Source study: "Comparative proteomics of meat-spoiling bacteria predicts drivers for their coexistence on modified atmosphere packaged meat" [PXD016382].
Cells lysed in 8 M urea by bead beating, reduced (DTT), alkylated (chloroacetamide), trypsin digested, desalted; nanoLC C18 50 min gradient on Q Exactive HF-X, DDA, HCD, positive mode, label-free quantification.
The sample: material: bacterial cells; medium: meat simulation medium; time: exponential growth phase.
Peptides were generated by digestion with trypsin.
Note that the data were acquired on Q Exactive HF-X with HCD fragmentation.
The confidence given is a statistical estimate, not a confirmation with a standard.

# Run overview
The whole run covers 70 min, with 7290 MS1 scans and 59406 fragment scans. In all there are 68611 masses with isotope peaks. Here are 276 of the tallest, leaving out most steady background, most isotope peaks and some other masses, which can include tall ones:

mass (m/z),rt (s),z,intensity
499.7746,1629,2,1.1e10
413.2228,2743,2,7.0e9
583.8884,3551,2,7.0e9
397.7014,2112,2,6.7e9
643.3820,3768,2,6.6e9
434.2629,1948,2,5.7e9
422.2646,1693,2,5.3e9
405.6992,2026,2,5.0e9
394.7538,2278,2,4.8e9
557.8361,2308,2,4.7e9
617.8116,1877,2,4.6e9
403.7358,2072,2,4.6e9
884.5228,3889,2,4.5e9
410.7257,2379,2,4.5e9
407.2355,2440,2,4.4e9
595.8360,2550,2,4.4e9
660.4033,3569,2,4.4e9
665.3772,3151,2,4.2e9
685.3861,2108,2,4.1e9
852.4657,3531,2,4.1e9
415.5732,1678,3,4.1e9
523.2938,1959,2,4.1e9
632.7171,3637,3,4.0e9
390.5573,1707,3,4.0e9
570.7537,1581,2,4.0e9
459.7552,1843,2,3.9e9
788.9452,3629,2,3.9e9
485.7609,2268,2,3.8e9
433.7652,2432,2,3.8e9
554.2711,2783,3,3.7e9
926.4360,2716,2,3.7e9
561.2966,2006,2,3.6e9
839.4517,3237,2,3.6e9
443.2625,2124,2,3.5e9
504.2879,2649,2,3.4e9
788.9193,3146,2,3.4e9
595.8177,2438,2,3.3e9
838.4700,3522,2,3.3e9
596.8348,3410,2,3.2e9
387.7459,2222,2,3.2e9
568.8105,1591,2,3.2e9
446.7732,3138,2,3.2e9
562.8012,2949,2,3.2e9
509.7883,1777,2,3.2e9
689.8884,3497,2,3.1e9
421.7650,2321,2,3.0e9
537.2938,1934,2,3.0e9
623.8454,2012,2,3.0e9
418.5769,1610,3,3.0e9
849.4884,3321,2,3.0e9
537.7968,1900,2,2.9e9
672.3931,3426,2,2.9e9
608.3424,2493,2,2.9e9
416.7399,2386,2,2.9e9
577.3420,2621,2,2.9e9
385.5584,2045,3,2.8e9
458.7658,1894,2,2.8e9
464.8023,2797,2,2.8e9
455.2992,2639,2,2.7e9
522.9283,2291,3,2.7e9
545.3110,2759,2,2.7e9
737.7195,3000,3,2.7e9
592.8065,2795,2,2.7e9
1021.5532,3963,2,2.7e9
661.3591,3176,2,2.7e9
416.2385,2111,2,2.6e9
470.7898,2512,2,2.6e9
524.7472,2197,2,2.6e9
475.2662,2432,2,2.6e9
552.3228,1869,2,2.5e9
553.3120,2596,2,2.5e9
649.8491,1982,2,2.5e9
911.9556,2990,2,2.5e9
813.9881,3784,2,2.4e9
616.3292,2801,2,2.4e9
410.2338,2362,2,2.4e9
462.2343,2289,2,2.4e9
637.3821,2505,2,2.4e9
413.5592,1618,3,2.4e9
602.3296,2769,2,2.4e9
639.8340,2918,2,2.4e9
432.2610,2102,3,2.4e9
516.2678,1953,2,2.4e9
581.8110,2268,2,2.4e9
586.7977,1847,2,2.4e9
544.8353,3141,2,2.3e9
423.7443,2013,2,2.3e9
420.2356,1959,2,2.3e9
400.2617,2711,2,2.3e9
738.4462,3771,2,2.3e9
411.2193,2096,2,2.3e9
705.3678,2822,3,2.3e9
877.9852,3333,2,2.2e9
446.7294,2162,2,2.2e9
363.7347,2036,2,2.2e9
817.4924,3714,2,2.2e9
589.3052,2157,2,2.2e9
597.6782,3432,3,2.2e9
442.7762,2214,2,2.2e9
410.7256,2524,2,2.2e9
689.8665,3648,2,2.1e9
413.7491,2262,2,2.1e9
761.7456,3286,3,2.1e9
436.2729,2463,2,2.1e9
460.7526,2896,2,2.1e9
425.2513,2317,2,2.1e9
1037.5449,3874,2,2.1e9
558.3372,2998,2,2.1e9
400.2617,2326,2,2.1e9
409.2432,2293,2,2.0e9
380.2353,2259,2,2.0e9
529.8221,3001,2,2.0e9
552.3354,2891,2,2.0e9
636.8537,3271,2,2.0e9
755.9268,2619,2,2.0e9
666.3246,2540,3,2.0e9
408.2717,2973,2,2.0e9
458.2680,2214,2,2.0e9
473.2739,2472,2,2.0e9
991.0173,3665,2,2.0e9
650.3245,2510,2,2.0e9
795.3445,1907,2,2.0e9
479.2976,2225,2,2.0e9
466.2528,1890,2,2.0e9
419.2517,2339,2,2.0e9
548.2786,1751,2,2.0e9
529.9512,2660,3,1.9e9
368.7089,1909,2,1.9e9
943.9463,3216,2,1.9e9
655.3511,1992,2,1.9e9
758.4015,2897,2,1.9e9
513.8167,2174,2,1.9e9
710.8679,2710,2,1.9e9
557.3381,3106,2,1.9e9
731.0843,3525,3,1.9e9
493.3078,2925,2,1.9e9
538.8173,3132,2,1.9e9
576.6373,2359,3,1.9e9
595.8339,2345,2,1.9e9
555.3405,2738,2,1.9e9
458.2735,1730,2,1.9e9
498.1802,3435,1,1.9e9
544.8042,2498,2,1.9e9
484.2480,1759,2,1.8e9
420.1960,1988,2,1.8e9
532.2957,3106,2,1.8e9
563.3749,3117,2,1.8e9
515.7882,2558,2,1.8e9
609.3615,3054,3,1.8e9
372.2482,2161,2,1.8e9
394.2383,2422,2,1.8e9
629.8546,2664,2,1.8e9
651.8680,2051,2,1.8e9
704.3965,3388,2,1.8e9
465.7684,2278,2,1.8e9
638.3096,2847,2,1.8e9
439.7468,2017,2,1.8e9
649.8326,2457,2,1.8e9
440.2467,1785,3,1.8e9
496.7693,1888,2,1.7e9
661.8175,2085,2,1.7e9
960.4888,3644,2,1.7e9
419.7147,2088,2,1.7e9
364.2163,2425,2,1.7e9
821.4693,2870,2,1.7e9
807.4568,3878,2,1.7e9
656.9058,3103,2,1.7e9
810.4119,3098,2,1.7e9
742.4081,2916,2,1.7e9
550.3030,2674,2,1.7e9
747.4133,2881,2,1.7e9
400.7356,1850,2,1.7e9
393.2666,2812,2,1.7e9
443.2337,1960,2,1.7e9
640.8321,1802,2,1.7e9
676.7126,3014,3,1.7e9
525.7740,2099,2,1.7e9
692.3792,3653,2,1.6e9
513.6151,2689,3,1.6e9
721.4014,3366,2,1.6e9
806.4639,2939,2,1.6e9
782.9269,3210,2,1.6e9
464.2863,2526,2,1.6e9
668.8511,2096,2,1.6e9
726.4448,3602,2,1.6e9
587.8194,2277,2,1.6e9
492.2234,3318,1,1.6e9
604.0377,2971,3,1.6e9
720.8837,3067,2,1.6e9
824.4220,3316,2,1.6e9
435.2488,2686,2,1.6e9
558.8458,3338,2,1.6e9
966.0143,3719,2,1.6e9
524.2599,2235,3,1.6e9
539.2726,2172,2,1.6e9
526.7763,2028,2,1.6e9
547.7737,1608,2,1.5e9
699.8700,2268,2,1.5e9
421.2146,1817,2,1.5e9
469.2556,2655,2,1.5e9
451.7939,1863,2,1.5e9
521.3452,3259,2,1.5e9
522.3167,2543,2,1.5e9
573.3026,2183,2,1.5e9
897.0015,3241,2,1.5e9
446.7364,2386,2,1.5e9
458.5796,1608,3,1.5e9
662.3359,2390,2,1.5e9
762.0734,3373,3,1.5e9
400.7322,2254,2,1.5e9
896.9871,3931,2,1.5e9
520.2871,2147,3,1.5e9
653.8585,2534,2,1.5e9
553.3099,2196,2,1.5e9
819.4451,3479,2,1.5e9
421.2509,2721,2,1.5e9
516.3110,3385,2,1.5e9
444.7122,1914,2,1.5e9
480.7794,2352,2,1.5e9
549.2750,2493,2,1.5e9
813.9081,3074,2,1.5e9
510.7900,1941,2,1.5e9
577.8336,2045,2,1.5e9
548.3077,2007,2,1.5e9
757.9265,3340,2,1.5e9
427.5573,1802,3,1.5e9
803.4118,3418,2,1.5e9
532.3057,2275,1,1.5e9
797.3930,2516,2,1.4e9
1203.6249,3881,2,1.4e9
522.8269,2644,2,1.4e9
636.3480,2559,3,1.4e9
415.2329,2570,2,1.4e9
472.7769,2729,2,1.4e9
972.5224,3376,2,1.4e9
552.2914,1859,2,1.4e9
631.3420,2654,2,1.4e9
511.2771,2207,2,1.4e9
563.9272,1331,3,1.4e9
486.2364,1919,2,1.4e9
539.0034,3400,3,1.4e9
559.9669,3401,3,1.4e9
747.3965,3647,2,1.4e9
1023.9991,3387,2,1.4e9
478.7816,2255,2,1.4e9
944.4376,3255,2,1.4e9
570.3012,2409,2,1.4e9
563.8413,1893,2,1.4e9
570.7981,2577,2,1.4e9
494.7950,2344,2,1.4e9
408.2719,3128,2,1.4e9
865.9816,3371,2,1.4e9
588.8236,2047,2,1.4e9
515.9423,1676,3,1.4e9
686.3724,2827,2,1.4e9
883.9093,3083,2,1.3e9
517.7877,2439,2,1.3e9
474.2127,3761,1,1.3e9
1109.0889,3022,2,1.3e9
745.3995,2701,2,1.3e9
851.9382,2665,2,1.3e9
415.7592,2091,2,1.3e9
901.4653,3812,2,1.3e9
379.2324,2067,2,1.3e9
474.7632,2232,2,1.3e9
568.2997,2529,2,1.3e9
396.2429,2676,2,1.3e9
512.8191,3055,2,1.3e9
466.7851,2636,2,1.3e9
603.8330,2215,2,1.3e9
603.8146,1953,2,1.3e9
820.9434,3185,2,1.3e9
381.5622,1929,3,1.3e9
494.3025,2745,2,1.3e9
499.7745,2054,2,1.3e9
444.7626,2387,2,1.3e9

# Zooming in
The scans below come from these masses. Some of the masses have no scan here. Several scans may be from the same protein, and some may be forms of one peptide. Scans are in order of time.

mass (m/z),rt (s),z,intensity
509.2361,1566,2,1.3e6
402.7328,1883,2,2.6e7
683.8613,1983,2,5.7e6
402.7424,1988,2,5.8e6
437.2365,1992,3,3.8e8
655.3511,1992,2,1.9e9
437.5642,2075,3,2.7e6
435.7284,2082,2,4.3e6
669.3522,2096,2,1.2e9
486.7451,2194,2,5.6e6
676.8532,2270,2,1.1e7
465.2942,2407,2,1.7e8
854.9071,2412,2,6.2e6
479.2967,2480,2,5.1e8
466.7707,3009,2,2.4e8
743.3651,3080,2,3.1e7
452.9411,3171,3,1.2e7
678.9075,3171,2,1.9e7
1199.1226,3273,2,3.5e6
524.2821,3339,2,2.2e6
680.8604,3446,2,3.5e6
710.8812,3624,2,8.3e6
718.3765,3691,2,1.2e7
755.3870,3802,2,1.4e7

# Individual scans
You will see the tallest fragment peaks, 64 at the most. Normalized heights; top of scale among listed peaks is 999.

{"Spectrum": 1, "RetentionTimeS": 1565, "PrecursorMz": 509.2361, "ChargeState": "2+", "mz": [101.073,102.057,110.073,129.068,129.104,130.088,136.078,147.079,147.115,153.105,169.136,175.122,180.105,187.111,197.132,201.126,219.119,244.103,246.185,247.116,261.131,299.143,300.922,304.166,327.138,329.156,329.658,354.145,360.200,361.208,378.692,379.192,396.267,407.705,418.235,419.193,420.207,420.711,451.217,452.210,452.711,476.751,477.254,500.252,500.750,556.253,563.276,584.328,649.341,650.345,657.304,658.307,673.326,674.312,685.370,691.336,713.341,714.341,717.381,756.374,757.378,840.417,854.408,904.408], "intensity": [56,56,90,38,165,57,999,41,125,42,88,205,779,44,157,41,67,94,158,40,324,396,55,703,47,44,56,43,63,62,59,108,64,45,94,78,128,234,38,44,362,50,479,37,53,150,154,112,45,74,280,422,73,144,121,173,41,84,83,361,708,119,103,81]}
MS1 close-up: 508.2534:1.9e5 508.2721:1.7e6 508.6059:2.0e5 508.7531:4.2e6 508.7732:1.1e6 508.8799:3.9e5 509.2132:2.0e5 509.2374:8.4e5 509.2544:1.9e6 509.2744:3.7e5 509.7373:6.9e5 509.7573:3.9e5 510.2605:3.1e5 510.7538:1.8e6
Peak identities: 147.115 [y1 +K], 246.185 [y2 +V], 563.276 [y5 +SDD], 691.336 [y6 +Q], 854.408 [y7 +Y], 327.138 [b2 +YY], 129.104 [y1-H2O], 130.088 [y1-NH3], 673.326 [y6-H2O], 674.312 [y6-NH3], 419.193 [y7-NH3++], 299.143 [a2], 101.073 [imm(Q)], 136.078 [imm(Y)]
Ranked matches: {"YYQSDDVK": "high"}
Source protein: Lipoprotein (metQ, A0A1D2KXD6)

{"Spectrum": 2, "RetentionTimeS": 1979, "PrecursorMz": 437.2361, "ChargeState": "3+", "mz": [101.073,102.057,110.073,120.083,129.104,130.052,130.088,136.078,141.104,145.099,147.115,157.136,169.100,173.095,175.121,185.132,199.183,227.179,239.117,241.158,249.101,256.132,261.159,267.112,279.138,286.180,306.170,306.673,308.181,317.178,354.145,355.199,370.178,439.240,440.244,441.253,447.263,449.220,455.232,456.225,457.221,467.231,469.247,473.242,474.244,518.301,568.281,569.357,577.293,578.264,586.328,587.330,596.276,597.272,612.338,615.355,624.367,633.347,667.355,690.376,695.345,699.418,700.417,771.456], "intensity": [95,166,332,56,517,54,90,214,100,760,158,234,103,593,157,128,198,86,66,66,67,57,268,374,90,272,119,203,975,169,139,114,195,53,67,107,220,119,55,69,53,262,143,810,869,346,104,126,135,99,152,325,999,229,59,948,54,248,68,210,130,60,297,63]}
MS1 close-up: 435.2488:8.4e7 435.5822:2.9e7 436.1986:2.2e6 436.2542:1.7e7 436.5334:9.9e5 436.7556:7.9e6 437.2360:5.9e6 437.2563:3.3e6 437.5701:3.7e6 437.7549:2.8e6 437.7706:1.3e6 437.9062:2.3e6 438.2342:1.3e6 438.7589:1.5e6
Peak identities: 147.115 [y1 +K], 447.263 [y4 +SNV], 518.301 [y5 +A], 615.355 [y6 +P], 308.181 [y6++], 267.112 [b2 +HE], 354.145 [b3 +S], 467.231 [b4 +L], 596.276 [b5 +E], 695.345 [b6 +V], 129.104 [y1-H2O], 130.088 [y1-NH3], 249.101 [b2-H2O], 449.220 [b4-H2O], 578.264 [b5-H2O], 239.117 [a2], 568.281 [a5], 667.355 [a6], 256.132 [internal PAS], 370.178 [internal PASN], 469.247 [internal PASNV], 102.057 [imm(E)], 110.073 [imm(H)]
Ranked matches: {"HESLEVPASNVK": "very high"}
Source protein: Small ribosomal subunit protein uS8 (rpsH, A0A1D2LJB2)

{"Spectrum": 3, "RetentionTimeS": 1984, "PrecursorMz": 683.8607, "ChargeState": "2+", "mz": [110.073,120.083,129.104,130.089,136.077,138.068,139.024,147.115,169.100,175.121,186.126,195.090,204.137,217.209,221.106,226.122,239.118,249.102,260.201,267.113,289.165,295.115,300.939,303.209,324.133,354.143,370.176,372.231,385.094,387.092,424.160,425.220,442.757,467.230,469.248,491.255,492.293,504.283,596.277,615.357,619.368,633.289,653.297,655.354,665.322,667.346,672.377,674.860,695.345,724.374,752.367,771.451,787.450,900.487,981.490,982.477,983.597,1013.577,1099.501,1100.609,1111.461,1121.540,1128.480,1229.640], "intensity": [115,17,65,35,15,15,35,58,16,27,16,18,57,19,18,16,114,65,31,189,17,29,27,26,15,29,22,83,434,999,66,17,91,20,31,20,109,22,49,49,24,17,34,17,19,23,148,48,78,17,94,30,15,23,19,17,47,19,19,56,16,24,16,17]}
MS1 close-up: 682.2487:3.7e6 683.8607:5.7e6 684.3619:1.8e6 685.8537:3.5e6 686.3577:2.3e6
Peak identities: none made
Ranked matches: unknown

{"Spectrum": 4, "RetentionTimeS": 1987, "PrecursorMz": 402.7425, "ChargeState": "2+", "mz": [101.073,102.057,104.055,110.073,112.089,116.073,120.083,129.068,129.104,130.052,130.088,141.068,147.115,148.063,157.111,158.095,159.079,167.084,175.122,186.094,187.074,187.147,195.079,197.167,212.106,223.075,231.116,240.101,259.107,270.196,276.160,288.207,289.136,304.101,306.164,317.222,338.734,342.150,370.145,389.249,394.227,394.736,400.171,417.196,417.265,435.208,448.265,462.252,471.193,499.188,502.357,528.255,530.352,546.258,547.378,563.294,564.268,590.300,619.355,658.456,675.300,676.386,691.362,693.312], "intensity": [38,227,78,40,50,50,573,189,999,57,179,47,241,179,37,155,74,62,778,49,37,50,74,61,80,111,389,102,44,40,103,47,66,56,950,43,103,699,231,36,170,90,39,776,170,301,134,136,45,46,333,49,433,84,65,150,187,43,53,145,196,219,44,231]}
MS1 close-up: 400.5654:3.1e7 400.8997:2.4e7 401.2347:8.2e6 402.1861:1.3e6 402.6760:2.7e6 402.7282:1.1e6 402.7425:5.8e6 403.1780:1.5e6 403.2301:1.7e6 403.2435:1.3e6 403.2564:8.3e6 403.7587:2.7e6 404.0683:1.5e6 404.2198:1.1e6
Peak identities: 147.115 [y1 +K], 317.222 [y3 +GI], 448.265 [y4 +M], 563.294 [y5 +D], 130.088 [y1-NH3], 546.258 [y5-NH3], 528.255 [b5-NH3], 394.227 [precursor-NH3++], 104.055 [imm(M)]
Ranked matches: {"KLDMGIK": "high"}
Source protein: Hydrolase (BTBSAS_300013, A0A1D2KFI1)

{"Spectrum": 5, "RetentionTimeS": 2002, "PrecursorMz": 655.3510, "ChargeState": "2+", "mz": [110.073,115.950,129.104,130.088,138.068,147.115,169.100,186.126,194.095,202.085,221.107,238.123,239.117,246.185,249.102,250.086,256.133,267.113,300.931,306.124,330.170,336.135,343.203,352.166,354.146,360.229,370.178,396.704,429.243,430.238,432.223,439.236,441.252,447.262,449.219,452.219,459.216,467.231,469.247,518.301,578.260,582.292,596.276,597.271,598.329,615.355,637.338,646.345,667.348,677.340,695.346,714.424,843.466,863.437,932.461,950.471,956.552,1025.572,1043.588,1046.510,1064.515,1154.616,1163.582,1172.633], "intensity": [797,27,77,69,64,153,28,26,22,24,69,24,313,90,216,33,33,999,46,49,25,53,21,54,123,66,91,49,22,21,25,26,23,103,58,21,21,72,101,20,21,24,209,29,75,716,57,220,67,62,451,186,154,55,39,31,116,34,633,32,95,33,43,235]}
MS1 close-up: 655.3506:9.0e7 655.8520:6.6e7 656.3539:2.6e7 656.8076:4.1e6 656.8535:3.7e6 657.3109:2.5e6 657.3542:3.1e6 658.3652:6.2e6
Same neutral mass as scan 2, at another charge and at about the same time. Recurring here: that scan's b3, b4, b5, b6, y1, y4, y5 and y6.
Peak identities: 147.115 [y1 +K], 246.185 [y2 +V], 360.229 [y3 +N], 447.262 [y4 +S], 518.301 [y5 +A], 615.355 [y6 +P], 714.424 [y7 +V], 843.466 [y8 +E], 956.552 [y9 +L], 1043.588 [y10 +S], 1172.633 [y11 +E], 267.113 [b2 +HE], 354.146 [b3 +S], 467.231 [b4 +L], 596.276 [b5 +E], 695.346 [b6 +V], 396.704 [b7++ +P], 863.437 [b8 +A], 432.223 [b8++], 950.471 [b9 +S], 1064.515 [b10 +N], 1163.582 [b11 +V], 582.292 [b11++], 129.104 [y1-H2O], 130.088 [y1-NH3], 343.203 [y3-NH3], 430.238 [y4-NH3], 598.329 [y6-NH3], 1025.572 [y10-H2O], 1154.616 [y11-H2O], 249.102 [b2-H2O], 336.135 [b3-H2O], 449.219 [b4-H2O], 578.260 [b5-H2O], 677.340 [b6-H2O], 932.461 [b9-H2O], 1046.510 [b10-H2O], 239.117 [a2], 439.236 [a4], 667.348 [a6], 646.345 [precursor-H2O++], 169.100 [internal PA], 202.085 [internal SN], 238.123 [internal PAS-H2O], 256.133 [internal PAS], 330.170 [internal ESL], 370.178 [internal PASN], 429.243 [internal SLEV], 459.216 [internal ESLE], 469.247 [internal PASNV], 110.073 [imm(H)]
Ranked matches: {"HESLEVPASNVK": "very high"}
Source protein: Small ribosomal subunit protein uS8 (rpsH, A0A1D2LJB2)

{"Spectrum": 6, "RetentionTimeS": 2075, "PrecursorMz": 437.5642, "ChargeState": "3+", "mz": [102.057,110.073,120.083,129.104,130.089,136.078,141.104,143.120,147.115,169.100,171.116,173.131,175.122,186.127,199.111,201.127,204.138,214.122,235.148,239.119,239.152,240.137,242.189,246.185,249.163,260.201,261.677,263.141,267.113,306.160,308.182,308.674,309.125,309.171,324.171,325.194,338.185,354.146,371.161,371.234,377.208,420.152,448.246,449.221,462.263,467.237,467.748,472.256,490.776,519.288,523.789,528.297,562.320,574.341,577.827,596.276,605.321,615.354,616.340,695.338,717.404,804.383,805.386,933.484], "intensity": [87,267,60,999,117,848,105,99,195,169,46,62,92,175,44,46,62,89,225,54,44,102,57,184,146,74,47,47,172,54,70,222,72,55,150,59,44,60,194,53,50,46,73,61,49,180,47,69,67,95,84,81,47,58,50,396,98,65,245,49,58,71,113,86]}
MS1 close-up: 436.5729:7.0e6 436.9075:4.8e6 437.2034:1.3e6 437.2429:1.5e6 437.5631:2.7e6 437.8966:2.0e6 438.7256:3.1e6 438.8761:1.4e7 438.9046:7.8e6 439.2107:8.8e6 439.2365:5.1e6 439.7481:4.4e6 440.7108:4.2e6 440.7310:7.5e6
Compared with scan 5, the neutral mass is about 0.98 Da heavier. Recurring here: scan 5's b2, b3, b4, b5, y1 and y2. Shifted by that mass: that scan's y4 to 448.246, y5 to 519.288, y6 to 616.340.
Peak identities: 147.115 [y1 +K], 246.185 [y2 +V], 448.246 [y4 +SN[Deamidated]], 519.288 [y5 +A], 616.340 [y6 +P], 308.674 [y6++], 267.113 [b2 +HE], 354.146 [b3 +S], 467.237 [b4 +L], 596.276 [b5 +E], 129.104 [y1-H2O], 130.089 [y1-NH3], 449.221 [b4-H2O], 239.119 [a2], 371.161 [internal PASN[Deamidated]], 102.057 [imm(E)], 110.073 [imm(H)]
Ranked matches: {"HESLEVPASN[Deamidated]VK": "very high"}
Source protein: Small ribosomal subunit protein uS8 (rpsH, A0A1D2LJB2)

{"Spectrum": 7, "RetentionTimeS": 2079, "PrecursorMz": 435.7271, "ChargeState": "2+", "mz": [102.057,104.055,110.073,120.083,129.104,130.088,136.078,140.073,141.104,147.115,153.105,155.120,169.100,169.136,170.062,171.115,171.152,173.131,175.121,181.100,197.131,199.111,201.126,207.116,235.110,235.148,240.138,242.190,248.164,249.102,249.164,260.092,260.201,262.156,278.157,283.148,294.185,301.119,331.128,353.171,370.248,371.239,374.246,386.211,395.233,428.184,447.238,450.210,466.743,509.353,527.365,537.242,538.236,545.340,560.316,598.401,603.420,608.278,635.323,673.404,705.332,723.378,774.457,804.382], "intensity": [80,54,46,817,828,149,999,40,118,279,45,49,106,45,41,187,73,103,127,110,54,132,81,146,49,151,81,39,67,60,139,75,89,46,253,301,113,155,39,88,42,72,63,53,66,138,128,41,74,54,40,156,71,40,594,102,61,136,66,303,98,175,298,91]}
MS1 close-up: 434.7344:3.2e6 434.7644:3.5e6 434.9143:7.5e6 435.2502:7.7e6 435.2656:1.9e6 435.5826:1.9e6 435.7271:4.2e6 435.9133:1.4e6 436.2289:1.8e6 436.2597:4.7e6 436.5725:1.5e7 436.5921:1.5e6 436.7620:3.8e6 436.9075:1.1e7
Peak identities: 147.115 [y1 +K], 260.201 [y2 +I], 374.246 [y3 +N], 723.378 [y6 +YAD], 130.088 [y1-NH3], 283.148 [a2], 120.083 [imm(F)], 136.078 [imm(Y)]
Ranked matches: {"FYADNIK": "moderate"}
Source protein: Uncharacterized protein (CNY62_05365, A0A1D2LNG6), if the peptide is right

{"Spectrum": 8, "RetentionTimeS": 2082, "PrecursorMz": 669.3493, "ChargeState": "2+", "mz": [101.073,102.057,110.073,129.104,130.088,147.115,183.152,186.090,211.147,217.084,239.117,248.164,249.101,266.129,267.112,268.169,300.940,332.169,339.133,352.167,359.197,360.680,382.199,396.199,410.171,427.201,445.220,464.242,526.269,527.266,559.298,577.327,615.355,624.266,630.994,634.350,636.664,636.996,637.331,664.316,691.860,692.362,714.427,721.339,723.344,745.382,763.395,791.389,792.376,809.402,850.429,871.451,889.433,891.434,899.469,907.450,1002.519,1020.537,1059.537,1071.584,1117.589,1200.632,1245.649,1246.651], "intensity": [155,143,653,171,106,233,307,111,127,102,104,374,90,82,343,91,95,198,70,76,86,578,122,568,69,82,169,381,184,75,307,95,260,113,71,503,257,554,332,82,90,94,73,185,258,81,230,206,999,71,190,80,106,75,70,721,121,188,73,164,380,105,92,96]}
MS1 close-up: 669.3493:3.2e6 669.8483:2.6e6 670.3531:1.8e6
Against scan 5, the neutral mass is about 28.00 Da heavier. Recurring here: scan 5's b2, y1, y6 and y7. Shifted by that mass: scan 5's b5 to 624.266, b6 to 723.344, b8 to 891.434, y10 to 1071.584, y11 to 1200.632.
Peak identities: 147.115 [y1 +K], 615.355 [y6], 714.427 [y7 +V], 1071.584 [y10 +S[Formyl]LE], 1200.632 [y11 +E], 267.112 [b2 +HE], 624.266 [b5 +S[Formyl]LE], 723.344 [b6 +V], 891.434 [b8 +PA], 129.104 [y1-H2O], 130.088 [y1-NH3], 249.101 [b2-H2O], 239.117 [a2], 102.057 [imm(E)], 110.073 [imm(H)]
Ranked matches: {"HES[Formyl]LEVPASNVK": "moderate"}
Source protein: Small ribosomal subunit protein uS8 (rpsH, A0A1D2LJB2), if the peptide is right

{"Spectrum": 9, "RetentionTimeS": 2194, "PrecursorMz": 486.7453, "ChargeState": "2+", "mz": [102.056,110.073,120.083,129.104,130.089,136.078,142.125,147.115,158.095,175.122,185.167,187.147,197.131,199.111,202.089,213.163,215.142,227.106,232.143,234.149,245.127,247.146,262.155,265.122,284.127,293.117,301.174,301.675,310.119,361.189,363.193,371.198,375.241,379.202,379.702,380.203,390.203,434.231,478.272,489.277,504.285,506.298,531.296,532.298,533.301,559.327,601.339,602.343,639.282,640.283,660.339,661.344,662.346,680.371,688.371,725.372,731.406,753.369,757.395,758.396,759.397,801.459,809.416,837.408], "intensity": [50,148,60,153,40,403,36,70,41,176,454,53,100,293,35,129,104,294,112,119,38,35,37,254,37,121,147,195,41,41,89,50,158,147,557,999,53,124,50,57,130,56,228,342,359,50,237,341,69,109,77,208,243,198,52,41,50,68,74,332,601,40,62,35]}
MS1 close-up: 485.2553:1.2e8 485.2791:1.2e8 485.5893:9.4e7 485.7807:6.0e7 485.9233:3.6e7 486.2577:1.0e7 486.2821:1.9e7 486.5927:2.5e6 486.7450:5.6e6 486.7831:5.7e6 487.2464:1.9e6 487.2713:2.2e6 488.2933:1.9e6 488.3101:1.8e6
Peak identities: 147.115 [y1 +K], 234.149 [y2 +S], 363.193 [y3 +E], 434.231 [y4 +A], 533.301 [y5 +V], 680.371 [y6 +F], 809.416 [y7 +E], 293.117 [b2 +YE], 129.104 [y1-H2O], 130.089 [y1-NH3], 265.122 [a2], 102.056 [imm(E)], 120.083 [imm(F)], 136.078 [imm(Y)]
Ranked matches: {"YEFVAESK": "very high"}
Source protein: PepSY domain-containing protein (BTBSAS_100026, A0A1D2L745)
Looks chimeric with: LVPEGIEGR (2+, m/z 485.28): 175.122 [y1], 213.163 [b2], 232.143 [y2], 361.189 [y3], 531.296 [y5], 660.339 [y6], 757.395 [y7]

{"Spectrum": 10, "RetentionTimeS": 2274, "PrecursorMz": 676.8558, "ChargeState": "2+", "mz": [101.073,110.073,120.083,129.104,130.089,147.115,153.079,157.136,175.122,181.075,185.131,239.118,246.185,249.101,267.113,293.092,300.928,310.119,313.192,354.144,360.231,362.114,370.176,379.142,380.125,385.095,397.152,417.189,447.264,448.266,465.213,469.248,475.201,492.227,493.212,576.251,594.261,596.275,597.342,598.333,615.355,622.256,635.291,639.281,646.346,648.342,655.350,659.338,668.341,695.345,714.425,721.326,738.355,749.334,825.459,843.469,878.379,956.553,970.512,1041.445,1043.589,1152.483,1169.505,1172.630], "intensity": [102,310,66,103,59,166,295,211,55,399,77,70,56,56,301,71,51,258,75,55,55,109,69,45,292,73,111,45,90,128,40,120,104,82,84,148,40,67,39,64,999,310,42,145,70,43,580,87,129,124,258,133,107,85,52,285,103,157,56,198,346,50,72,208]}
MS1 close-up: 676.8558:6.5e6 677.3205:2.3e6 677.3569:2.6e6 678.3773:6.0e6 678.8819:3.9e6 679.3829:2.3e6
Against scan 5, the neutral mass is about 43.01 Da heavier. Shared peaks include that scan's y3, y4, y6, y7, y8, y9, y10 and y11. Shifted by that mass: scan 5's b2 to 310.119, b3 to 397.152, b5 to 639.281, b6 to 738.355.
Peak identities: 147.115 [y1 +K], 246.185 [y2 +V], 360.231 [y3 +N], 447.264 [y4 +S], 615.355 [y6 +PA], 714.425 [y7 +V], 843.469 [y8 +E], 956.553 [y9 +L], 1043.589 [y10 +S], 1172.630 [y11 +E], 181.075 [b1 +[Carbamyl]-H], 310.119 [b2 +E], 397.152 [b3 +S], 639.281 [b5 +LE], 738.355 [b6 +V], 129.104 [y1-H2O], 130.089 [y1-NH3], 597.342 [y6-H2O], 598.333 [y6-NH3], 825.459 [y8-H2O], 379.142 [b3-H2O], 492.227 [b4-H2O], 153.079 [a1], 668.341 [precursor-NH3++], 370.176 [internal PASN], 469.248 [internal PASNV], 110.073 [imm(H)]
Ranked matches: {"[Carbamyl]-HESLEVPASNVK": "high"}
Source protein: Small ribosomal subunit protein uS8 (rpsH, A0A1D2LJB2)

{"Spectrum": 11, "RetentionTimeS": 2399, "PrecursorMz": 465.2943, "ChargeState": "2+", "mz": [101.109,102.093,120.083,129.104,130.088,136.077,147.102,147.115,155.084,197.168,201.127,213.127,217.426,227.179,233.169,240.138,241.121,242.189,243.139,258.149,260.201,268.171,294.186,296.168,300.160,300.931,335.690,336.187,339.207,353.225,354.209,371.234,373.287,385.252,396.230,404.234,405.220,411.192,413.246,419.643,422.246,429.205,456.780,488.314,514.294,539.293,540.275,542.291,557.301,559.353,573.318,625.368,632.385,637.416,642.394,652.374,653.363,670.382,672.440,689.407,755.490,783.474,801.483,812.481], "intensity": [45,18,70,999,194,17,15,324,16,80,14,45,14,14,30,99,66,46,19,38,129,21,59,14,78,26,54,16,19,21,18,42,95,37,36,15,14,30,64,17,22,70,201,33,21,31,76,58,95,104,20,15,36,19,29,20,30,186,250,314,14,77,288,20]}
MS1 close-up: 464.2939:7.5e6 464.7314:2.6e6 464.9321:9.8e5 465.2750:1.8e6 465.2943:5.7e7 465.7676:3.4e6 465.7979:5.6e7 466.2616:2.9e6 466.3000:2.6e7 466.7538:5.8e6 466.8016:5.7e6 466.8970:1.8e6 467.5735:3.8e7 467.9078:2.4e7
Peak identities: 147.115 [y1 +K], 260.201 [y2 +L], 373.287 [y3 +I], 488.314 [y4 +D], 559.353 [y5 +A], 672.440 [y6 +I], 801.483 [y7 +E], 258.149 [b2 +KE], 371.234 [b3 +I], 557.301 [b5 +AD], 670.382 [b6 +I], 783.474 [b7 +L], 129.104 [y1-H2O], 130.088 [y1-NH3], 240.138 [b2-H2O], 241.121 [b2-NH3], 353.225 [b3-H2O], 354.209 [b3-NH3], 213.127 [b4-NH3++], 539.293 [b5-H2O], 540.275 [b5-NH3], 652.374 [b6-H2O], 653.363 [b6-NH3], 101.109 [a1], 642.394 [a6], 456.780 [precursor-NH3++], 227.179 [internal IL], 243.139 [internal EI], 300.160 [internal IAD], 413.246 [internal IADI], 429.205 [internal EIAD]
Ranked matches: {"KEIADILK": "very high"}
Source protein: Small ribosomal subunit protein uS8 (rpsH, A0A1D2LJB2)
Looks chimeric with: KIGPLQFK (2+, m/z 465.80): 242.189 [b2], 294.186 [y2], 422.246 [y3], 632.385 [y5], 637.416 [b6], 689.407 [y6]

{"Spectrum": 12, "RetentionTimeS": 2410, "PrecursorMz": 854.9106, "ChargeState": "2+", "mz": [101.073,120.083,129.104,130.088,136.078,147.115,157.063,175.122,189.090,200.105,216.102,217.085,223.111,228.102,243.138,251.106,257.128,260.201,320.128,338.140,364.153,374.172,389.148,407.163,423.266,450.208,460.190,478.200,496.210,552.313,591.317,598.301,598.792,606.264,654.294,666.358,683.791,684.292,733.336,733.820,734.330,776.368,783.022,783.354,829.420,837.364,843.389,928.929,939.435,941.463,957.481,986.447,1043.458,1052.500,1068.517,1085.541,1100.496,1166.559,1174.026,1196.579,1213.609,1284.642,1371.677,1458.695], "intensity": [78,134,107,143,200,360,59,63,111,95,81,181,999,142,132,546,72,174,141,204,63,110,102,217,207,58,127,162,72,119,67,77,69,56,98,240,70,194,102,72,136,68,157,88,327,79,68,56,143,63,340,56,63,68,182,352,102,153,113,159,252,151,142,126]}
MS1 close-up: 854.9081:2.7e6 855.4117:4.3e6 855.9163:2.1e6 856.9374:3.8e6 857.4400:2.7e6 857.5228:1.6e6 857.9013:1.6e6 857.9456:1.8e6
Peak identities: 147.115 [y1 +K], 260.201 [y2 +I], 423.266 [y3 +Y], 552.313 [y4 +E], 666.358 [y5 +N], 829.420 [y6 +Y], 957.481 [y7 +Q], 1085.541 [y8 +Q], 1213.609 [y9 +Q], 1284.642 [y10 +A], 1371.677 [y11 +S], 1458.695 [y12 +S], 251.106 [b2 +SY], 338.140 [b3 +S], 496.210 [b5 +SA], 1043.458 [b9], 129.104 [y1-H2O], 130.088 [y1-NH3], 1068.517 [y8-NH3], 1196.579 [y9-NH3], 598.301 [y9-H2O++], 598.792 [y9-NH3++], 320.128 [b3-H2O], 407.163 [b4-H2O], 478.200 [b5-H2O], 606.264 [b6-H2O], 223.111 [a2], 200.105 [internal AQ], 257.128 [internal QQ], 374.172 [internal SSAQ], 101.073 [imm(Q)], 136.078 [imm(Y)]
Ranked matches: {"SYSSAQQQYNEYIK": "very high"}
Source protein: Uncharacterized protein (CNY62_05365, A0A1D2LNG6)

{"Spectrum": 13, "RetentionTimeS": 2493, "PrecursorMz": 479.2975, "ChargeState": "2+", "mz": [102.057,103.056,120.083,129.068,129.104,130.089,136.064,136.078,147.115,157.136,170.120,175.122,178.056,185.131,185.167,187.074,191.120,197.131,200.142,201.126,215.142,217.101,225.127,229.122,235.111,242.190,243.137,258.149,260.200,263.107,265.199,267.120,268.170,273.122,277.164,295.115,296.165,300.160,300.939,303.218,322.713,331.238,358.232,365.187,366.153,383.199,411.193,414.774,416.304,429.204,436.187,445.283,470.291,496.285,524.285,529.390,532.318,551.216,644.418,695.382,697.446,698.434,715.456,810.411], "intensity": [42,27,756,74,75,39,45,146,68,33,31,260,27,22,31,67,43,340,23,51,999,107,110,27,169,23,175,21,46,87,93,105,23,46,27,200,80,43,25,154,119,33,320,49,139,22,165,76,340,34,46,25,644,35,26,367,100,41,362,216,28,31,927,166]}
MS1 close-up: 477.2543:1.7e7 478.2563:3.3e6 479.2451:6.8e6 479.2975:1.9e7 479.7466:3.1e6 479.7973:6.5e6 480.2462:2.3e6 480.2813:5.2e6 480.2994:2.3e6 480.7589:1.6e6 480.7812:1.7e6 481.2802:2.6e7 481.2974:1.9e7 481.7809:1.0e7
Peak identities: 175.122 [y1 +R], 303.218 [y2 +K], 416.304 [y3 +L], 529.390 [y4 +I], 265.199 [y4++], 644.418 [y5 +D], 322.713 [y5++], 715.456 [y6 +A], 358.232 [y6++], 414.774 [y7++ +I], 243.137 [b2 +EI], 429.204 [b4 +AD], 697.446 [y6-H2O], 698.434 [y6-NH3], 225.127 [b2-H2O], 296.165 [b3-H2O], 411.193 [b4-H2O], 102.057 [a1], 215.142 [a2], 470.291 [precursor-H2O++], 157.136 [internal IA-CO], 185.131 [internal IA], 187.074 [internal AD], 201.126 [internal DI-CO], 229.122 [internal DI], 242.190 [internal LK], 300.160 [internal IAD]
Ranked matches: {"EIADILKR": "very high"}
Source protein: Small ribosomal subunit protein uS8 (rpsH, A0A1D2LJB2)
Looks chimeric with: FDYSNALK (2+, m/z 479.24): 147.115 [y1], 260.200 [y2], 263.107 [b2], 331.238 [y3], 445.283 [y4], 532.318 [y5], 695.382 [y6], 810.411 [y7]

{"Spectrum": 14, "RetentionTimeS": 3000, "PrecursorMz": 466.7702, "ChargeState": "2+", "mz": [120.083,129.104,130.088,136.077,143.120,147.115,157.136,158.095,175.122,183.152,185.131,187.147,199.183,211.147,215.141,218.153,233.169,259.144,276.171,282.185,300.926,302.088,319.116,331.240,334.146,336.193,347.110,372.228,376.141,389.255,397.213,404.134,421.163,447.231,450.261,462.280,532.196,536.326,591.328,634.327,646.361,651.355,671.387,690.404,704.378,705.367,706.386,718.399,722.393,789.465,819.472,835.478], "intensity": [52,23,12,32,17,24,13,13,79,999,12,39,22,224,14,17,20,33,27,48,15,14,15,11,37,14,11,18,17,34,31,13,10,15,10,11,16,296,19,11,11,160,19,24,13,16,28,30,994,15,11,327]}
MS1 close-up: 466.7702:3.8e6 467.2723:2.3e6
Peak identities: 175.122 [y1 +R], 276.171 [y2 +T], 389.255 [y3 +L], 536.326 [y4 +F], 651.355 [y5 +D], 722.393 [y6 +A], 835.478 [y7 +I], 211.147 [b2 +PI], 282.185 [b3 +A], 397.213 [b4 +D], 158.095 [y1-NH3], 259.144 [y2-NH3], 372.228 [y3-NH3], 634.327 [y5-NH3], 704.378 [y6-H2O], 705.367 [y6-NH3], 183.152 [a2], 157.136 [internal IA-CO], 185.131 [internal IA], 187.147 [internal LT-CO], 215.141 [internal LT], 334.146 [internal ADF], 447.231 [internal IADF], 120.083 [imm(F)]
Ranked matches: {"PIADFLTR": "very high"}
Source protein: Small ribosomal subunit protein uS8 (rpsH, A0A1D2LJB2)

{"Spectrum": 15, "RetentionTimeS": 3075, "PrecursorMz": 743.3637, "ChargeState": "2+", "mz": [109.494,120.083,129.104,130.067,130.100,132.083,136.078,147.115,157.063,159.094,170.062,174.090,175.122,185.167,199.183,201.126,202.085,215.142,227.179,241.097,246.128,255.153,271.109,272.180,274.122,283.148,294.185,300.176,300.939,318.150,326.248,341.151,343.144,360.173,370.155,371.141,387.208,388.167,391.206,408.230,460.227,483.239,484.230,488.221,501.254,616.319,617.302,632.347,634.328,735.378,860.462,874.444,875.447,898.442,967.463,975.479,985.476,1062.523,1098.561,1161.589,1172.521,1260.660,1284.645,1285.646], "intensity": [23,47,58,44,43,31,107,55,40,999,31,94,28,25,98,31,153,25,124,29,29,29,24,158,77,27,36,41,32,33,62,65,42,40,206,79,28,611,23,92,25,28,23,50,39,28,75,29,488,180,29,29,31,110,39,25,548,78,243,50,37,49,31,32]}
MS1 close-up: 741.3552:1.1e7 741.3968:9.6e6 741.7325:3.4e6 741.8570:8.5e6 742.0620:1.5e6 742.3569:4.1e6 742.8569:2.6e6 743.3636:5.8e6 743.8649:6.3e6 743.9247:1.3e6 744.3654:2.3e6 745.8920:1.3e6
Peak identities: 147.115 [y1 +K], 294.185 [y2 +F], 408.230 [y3 +N], 634.328 [y5 +PE], 735.378 [y6 +T], 898.442 [y7 +Y], 985.476 [y8 +S], 1098.561 [y9 +I], 1284.645 [y10 +W], 202.085 [b2 +NS], 388.167 [b3 +W], 501.254 [b4 +I], 129.104 [y1-H2O], 391.206 [y3-NH3], 616.319 [y5-H2O], 617.302 [y5-NH3], 967.463 [y8-H2O], 370.155 [b3-H2O], 371.141 [b3-NH3], 483.239 [b4-H2O], 484.230 [b4-NH3], 174.090 [a2], 360.173 [a3], 201.126 [internal IS], 246.128 [internal SW-CO], 272.180 [internal WI-CO], 274.122 [internal SW], 300.176 [internal WI], 341.151 [internal PEN], 387.208 [internal SWI], 488.221 [internal PENF], 120.083 [imm(F)], 136.078 [imm(Y)], 159.094 [imm(W)], 1285.646 [y10 isotope]
Ranked matches: {"NSWISYTPENFK": "very high"}
Source protein: PepSY domain-containing protein (BTBSAS_100026, A0A1D2L745)

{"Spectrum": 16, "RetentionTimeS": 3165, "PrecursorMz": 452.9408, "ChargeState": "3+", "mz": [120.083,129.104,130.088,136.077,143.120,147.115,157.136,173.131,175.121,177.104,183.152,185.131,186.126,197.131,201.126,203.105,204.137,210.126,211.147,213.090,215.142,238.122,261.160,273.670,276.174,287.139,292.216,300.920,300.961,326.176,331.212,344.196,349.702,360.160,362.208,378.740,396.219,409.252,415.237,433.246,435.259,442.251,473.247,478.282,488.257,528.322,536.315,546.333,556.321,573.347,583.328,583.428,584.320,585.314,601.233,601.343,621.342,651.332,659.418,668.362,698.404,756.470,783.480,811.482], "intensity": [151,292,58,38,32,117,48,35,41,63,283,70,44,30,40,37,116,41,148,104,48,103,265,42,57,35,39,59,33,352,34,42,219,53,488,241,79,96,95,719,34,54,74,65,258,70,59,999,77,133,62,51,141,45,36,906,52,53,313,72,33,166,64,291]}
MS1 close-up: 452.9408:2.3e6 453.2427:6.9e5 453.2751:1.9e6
Peak identities: 147.115 [y1 +K], 204.137 [y2 +G], 261.160 [y3 +G], 362.208 [y4 +T], 433.246 [y5 +A], 546.333 [y6 +I], 273.670 [y6++], 659.418 [y7 +I], 756.470 [y8 +P], 378.740 [y8++], 276.174 [b2 +KF], 488.257 [b4 +PD], 601.343 [b5 +L], 349.702 [b6++ +P], 811.482 [b7 +I], 129.104 [y1-H2O], 130.088 [y1-NH3], 186.126 [y2-H2O], 344.196 [y4-H2O], 415.237 [y5-H2O], 528.322 [y6-H2O], 583.328 [b5-H2O], 584.320 [b5-NH3], 573.347 [a5], 157.136 [internal IA-CO], 183.152 [internal LP-CO], 185.131 [internal IA], 211.147 [internal LP], 213.090 [internal PD], 287.139 [internal ATGG], 326.176 [internal PDL], 360.160 [internal FPD], 473.247 [internal FPDL], 536.315 [internal PDLPI], 120.083 [imm(F)]
Ranked matches: {"KFPDLPIIATGGK": "very high"}
Source protein: Hydrolase (BTBSAS_300013, A0A1D2KFI1)

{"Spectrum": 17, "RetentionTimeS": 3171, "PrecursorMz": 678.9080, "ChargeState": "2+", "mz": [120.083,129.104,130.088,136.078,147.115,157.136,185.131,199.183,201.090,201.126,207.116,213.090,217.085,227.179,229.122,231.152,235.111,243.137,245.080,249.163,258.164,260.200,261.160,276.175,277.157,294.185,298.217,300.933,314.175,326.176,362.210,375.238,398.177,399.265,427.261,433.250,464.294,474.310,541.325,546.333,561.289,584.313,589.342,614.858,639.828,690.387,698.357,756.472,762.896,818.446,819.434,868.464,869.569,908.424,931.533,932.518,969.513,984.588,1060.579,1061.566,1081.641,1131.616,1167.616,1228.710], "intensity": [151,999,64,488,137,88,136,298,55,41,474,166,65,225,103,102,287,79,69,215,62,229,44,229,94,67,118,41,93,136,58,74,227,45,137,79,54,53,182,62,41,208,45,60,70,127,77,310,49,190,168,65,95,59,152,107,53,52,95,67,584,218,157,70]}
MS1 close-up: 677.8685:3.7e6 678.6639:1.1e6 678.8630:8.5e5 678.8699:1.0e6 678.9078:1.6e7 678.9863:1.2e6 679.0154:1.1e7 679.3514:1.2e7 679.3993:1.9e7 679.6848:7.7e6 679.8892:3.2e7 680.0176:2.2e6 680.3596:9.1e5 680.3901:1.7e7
The same neutral mass as scan 16, in a different charge state and at about the same time. Shared peaks include scan 16's b2, y1, y3, y4, y5, y6 and y8.
Peak identities: 147.115 [y1 +K], 261.160 [y3 +GG], 362.210 [y4 +T], 433.250 [y5 +A], 546.333 [y6 +I], 756.472 [y8 +PI], 984.588 [y10 +DL], 1081.641 [y11 +P], 541.325 [y11++], 1228.710 [y12 +F], 614.858 [y12++], 276.175 [b2 +KF], 129.104 [y1-H2O], 130.088 [y1-NH3], 258.164 [b2-H2O], 584.313 [b5-NH3], 326.176 [internal PDL], 399.265 [internal IIAT], 120.083 [imm(F)]
Ranked matches: {"KFPDLPIIATGGK": "very high"}
Source protein: Hydrolase (BTBSAS_300013, A0A1D2KFI1)
Looks chimeric with: AILELGGVADVSSK (2+, m/z 679.89): 185.131 [b2], 298.217 [b3], 427.261 [b4], 819.434 [y9], 932.518 [y10], 1061.566 [y11]

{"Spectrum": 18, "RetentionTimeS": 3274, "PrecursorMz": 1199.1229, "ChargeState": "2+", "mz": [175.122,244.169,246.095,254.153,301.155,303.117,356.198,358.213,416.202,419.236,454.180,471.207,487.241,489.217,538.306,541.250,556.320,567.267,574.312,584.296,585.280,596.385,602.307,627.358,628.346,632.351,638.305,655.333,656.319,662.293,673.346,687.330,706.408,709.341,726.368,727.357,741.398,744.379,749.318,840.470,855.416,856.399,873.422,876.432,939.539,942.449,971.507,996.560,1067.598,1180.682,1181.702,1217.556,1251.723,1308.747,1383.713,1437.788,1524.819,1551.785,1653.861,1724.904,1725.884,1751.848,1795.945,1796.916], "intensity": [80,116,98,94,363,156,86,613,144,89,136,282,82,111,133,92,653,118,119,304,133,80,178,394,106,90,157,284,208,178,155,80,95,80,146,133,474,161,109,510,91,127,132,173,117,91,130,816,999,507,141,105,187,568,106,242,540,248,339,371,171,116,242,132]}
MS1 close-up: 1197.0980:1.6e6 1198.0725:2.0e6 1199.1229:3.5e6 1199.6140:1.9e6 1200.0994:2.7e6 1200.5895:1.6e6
Peak identities: 358.213 [y3 +PNK], 556.320 [y5 +PT], 627.358 [y6 +A], 741.398 [y7 +N], 840.470 [y8 +V], 939.539 [y9 +V], 996.560 [y10 +G], 1067.598 [y11 +A], 1180.682 [y12 +I], 1251.723 [y13 +A], 1308.747 [y14 +G], 1437.788 [y15 +E], 1524.819 [y16 +S], 1653.861 [y17 +E], 1724.904 [y18 +A], 1795.945 [y19 +A], 301.155 [b3 +SVN], 489.217 [b5 +MG], 602.307 [b6 +L], 673.346 [b7 +A], 744.379 [b8 +A], 873.422 [b9 +E], 1217.556 [b13], 538.306 [y5-H2O], 471.207 [b5-H2O], 584.296 [b6-H2O], 585.280 [b6-NH3], 655.333 [b7-H2O], 656.319 [b7-NH3], 726.368 [b8-H2O], 727.357 [b8-NH3], 855.416 [b9-H2O], 856.399 [b9-NH3], 942.449 [b10-H2O], 574.312 [a6], 246.095 [internal NM], 303.117 [internal NMG], 416.202 [internal NMGL]
Ranked matches: {"SVNMGLAAESEGAIAGVVNAPTPNK": "very high"}
Source protein: Hydrolase (BTBSAS_300013, A0A1D2KFI1)

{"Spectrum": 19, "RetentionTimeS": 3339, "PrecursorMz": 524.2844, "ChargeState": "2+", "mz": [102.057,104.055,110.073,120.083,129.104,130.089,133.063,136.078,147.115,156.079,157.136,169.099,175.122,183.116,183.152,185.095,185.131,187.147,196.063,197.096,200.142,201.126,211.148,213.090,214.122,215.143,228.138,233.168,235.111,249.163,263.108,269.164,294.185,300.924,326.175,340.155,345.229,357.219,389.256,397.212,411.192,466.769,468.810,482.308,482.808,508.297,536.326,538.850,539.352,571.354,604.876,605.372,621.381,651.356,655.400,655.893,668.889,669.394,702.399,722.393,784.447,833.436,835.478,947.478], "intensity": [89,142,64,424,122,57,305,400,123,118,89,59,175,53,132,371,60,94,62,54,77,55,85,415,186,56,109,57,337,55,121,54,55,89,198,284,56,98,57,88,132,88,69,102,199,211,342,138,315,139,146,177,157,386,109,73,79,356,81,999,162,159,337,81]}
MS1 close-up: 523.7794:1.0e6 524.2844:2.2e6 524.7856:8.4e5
Compared with scan 14, the neutral mass is about 115.03 Da heavier. Shared peaks include scan 14's y1, y3, y4, y5, y6 and y7. Shifted by that mass: scan 14's b2 to 326.175 (b3 here), b3 to 397.212 (b4 here).
Peak identities: 175.122 [y1 +R], 389.256 [y3 +LT], 536.326 [y4 +F], 651.356 [y5 +D], 722.393 [y6 +A], 835.478 [y7 +I], 466.769 [y8++ +P], 213.090 [b2 +DP], 326.175 [b3 +I], 397.212 [b4 +A], 185.095 [a2], 120.083 [imm(F)]
Ranked matches: {"DPIADFLTR": "very high"}
Source protein: Small ribosomal subunit protein uS8 (rpsH, A0A1D2LJB2)

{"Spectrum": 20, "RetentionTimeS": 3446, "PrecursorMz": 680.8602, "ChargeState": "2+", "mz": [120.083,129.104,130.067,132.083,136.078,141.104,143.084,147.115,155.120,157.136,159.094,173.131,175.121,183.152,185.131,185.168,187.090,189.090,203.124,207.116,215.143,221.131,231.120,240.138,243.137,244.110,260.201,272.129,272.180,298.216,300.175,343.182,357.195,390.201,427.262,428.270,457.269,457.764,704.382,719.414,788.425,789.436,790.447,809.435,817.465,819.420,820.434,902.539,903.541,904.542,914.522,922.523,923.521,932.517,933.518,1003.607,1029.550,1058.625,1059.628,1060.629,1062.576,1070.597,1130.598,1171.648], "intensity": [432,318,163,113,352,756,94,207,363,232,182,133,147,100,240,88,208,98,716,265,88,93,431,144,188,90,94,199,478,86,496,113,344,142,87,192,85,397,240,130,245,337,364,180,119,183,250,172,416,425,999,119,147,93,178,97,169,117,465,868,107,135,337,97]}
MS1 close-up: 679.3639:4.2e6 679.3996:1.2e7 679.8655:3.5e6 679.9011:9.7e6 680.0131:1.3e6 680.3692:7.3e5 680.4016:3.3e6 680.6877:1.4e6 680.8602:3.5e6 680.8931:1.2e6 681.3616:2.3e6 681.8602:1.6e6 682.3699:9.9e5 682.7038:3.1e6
Peak identities: 175.121 [y1 +R], 704.382 [y6], 817.465 [y7 +I], 914.522 [y8 +P], 457.764 [y8++], 1029.550 [y9 +D], 1130.598 [y10 +T], 231.120 [b2 +VM], 203.124 [a2], 120.083 [imm(F)]
Ranked matches: {"VMTDPIAD[Dehydrated]FLTR": "low", "VMTDPIADFLT[Dehydrated]R": "low"}
Source protein: Small ribosomal subunit protein uS8 (rpsH, A0A1D2LJB2)

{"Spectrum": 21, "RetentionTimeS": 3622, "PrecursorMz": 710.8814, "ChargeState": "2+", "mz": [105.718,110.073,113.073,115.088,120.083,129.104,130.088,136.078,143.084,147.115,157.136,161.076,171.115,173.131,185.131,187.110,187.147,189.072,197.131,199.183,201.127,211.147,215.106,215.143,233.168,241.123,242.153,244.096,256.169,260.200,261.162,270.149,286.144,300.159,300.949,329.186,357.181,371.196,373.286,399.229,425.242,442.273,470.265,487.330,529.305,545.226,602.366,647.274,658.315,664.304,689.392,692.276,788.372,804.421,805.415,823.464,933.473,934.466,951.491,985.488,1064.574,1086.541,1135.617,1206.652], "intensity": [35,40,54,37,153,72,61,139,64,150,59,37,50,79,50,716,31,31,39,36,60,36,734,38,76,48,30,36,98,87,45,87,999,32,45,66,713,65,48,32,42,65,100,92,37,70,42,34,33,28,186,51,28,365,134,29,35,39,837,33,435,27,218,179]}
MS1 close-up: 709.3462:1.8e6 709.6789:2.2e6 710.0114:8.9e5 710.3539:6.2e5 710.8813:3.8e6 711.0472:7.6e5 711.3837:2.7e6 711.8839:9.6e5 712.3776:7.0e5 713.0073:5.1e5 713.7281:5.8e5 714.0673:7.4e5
Peak identities: 147.115 [y1 +K], 260.200 [y2 +L], 373.286 [y3 +L], 487.330 [y4 +N], 689.392 [y6 +SD], 804.421 [y7 +D], 951.491 [y8 +F], 1064.574 [y9 +L], 1135.617 [y10 +A], 1206.652 [y11 +A], 215.106 [b2 +DV], 286.144 [b3 +A], 357.181 [b4 +A], 470.265 [b5 +L], 129.104 [y1-H2O], 130.088 [y1-NH3], 933.473 [y8-H2O], 934.466 [y8-NH3], 187.110 [a2], 329.186 [a4], 442.273 [a5], 115.088 [internal AA-CO], 143.084 [internal AA], 157.136 [internal AL-CO], 171.115 [internal VA], 185.131 [internal AL], 233.168 [internal LF-CO], 242.153 [internal VAA], 256.169 [internal AAL], 261.162 [internal LF], 120.083 [imm(F)]
Ranked matches: {"DVAALFDSDNLLK": "very high"}
Source protein: Uncharacterized protein (CNY62_05365, A0A1D2LNG6)

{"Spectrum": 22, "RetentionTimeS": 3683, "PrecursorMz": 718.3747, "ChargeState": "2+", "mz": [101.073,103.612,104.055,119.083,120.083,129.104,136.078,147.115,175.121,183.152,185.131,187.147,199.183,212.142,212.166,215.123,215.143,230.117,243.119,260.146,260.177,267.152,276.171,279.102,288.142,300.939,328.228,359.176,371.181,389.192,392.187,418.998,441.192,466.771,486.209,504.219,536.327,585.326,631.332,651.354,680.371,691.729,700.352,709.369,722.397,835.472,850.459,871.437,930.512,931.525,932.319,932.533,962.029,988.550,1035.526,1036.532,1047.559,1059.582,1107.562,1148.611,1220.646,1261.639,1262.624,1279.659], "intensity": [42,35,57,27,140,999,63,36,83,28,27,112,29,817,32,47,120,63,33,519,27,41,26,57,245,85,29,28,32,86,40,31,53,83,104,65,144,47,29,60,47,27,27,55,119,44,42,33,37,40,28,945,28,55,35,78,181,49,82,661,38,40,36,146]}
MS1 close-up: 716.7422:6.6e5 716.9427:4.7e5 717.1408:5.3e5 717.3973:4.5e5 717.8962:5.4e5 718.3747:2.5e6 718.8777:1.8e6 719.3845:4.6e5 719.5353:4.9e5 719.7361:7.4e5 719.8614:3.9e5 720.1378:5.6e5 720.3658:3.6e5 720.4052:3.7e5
Relative to scan 19, the neutral mass is about 388.18 Da heavier. Shared peaks include scan 19's y1, y4, y5, y6, y7 and y8++.
Peak identities: 175.121 [y1 +R], 276.171 [y2 +T], 536.327 [y4 +FL], 651.354 [y5 +D], 722.397 [y6 +A], 835.472 [y7 +I], 932.533 [y8 +P], 466.771 [y8++], 1047.559 [y9 +D], 1148.611 [y10 +T], 1279.659 [y11 +M], 288.142 [b2 +[Carbamidomethyl]-VM], 389.192 [b3 +T], 504.219 [b4 +D], 1261.639 [y11-H2O], 1262.624 [y11-NH3], 631.332 [y11-H2O++], 371.181 [b3-H2O], 486.209 [b4-H2O], 129.104 [a1], 260.146 [a2], 709.369 [precursor-H2O++], 185.131 [internal IA], 187.147 [internal LT-CO], 215.143 [internal LT], 104.055 [imm(M)], 120.083 [imm(F)]
Ranked matches: {"[Carbamidomethyl]-VMTDPIADFLTR": "high"}
Source protein: Small ribosomal subunit protein uS8 (rpsH, A0A1D2LJB2)

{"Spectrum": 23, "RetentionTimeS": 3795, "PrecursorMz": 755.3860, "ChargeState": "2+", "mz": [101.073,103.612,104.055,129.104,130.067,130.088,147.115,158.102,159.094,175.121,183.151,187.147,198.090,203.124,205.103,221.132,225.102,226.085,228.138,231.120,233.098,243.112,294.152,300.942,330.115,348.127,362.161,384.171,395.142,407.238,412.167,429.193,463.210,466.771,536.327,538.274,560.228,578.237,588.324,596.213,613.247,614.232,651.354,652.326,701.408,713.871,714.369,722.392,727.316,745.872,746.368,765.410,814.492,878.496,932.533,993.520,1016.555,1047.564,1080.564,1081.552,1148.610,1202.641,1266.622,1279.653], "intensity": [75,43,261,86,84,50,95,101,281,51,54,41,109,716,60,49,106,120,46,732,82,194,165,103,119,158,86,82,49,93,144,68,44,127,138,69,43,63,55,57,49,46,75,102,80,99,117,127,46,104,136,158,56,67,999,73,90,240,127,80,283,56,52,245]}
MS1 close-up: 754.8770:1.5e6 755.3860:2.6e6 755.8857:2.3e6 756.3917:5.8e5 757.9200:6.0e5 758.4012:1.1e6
Against scan 22, this peptide measures about 74.02 Da heavier. The peaks in common include scan 22's y4, y5, y6, y8, y8++, y9, y10 and y11. Shifted by that mass: that scan's b2 to 362.161 (b3 here), b3 to 463.210 (b4 here), b4 to 578.237 (b5 here).
Peak identities: 175.121 [y1 +R], 536.327 [y4 +FLT], 651.354 [y5 +D], 722.392 [y6 +A], 932.533 [y8 +PI], 466.771 [y8++], 1047.564 [y9 +D], 1148.610 [y10 +T], 1279.653 [y11 +M], 231.120 [b2 +MV], 362.161 [b3 +M], 463.210 [b4 +T], 578.237 [b5 +D], 560.228 [b5-H2O], 203.124 [a2], 205.103 [internal MT-CO], 233.098 [internal MT], 330.115 [internal MTD-H2O], 348.127 [internal MTD], 104.055 [imm(M)]
Ranked matches: {"MVMTDPIADFLTR": "very high"}
Source protein: Small ribosomal subunit protein uS8 (rpsH, A0A1D2LJB2)

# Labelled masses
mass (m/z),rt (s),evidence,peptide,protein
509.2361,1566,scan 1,YYQSDDVK,metQ
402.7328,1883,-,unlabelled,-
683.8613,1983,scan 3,unlabelled,-
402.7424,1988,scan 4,KLDMGIK,Hydrolase (A0A1D2KFI1)
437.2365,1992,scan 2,HESLEVPASNVK,rpsH
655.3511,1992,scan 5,HESLEVPASNVK,rpsH
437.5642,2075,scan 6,HESLEVPASN[Deamidated]VK,rpsH
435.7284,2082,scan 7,FYADNIK (uncertain),"Uncharacterized protein (A0A1D2LNG6), if the peptide is right"
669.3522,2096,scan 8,HES[Formyl]LEVPASNVK (uncertain),"rpsH, if the peptide is right"
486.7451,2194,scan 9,YEFVAESK,PepSY domain-containing protein (A0A1D2L745)
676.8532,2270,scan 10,[Carbamyl]-HESLEVPASNVK,rpsH
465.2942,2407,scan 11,KEIADILK,rpsH
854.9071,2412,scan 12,SYSSAQQQYNEYIK,Uncharacterized protein (A0A1D2LNG6)
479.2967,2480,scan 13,EIADILKR,rpsH
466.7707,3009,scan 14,PIADFLTR,rpsH
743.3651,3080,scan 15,NSWISYTPENFK,PepSY domain-containing protein (A0A1D2L745)
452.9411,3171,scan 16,KFPDLPIIATGGK,Hydrolase (A0A1D2KFI1)
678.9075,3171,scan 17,KFPDLPIIATGGK,Hydrolase (A0A1D2KFI1)
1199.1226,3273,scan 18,SVNMGLAAESEGAIAGVVNAPTPNK,Hydrolase (A0A1D2KFI1)
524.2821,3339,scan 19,DPIADFLTR,rpsH
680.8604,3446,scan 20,VMTDPIAD[Dehydrated]FLTR (site uncertain),rpsH
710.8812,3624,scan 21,DVAALFDSDNLLK,Uncharacterized protein (A0A1D2LNG6)
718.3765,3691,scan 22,[Carbamidomethyl]-VMTDPIADFLTR,rpsH
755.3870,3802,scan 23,MVMTDPIADFLTR,rpsH

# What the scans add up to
- Scans 2, 5, 6, 10, 11, 13, 14, 19, 20, 22 and 23: 7 peptides of Small ribosomal subunit protein uS8 (rpsH, A0A1D2LJB2). These scans cover residues 1-13 and 22-42 of its 132 residues. Scan 8 may belong here too.
- Scans 4, 16, 17 and 18: 3 peptides of Hydrolase (BTBSAS_300013, A0A1D2KFI1). These scans cover residues 98-122, 149-155 and 175-187 of its 234 residues.
- Scans 9 and 15: 2 peptides of PepSY domain-containing protein (BTBSAS_100026, A0A1D2L745). These scans cover residues 59-70 and 92-99 of its 110 residues.
- Scans 12 and 21: 2 peptides of Uncharacterized protein (CNY62_05365, A0A1D2LNG6). These scans cover residues 72-84 and 171-184 of its 456 residues. Scan 7 may belong here too.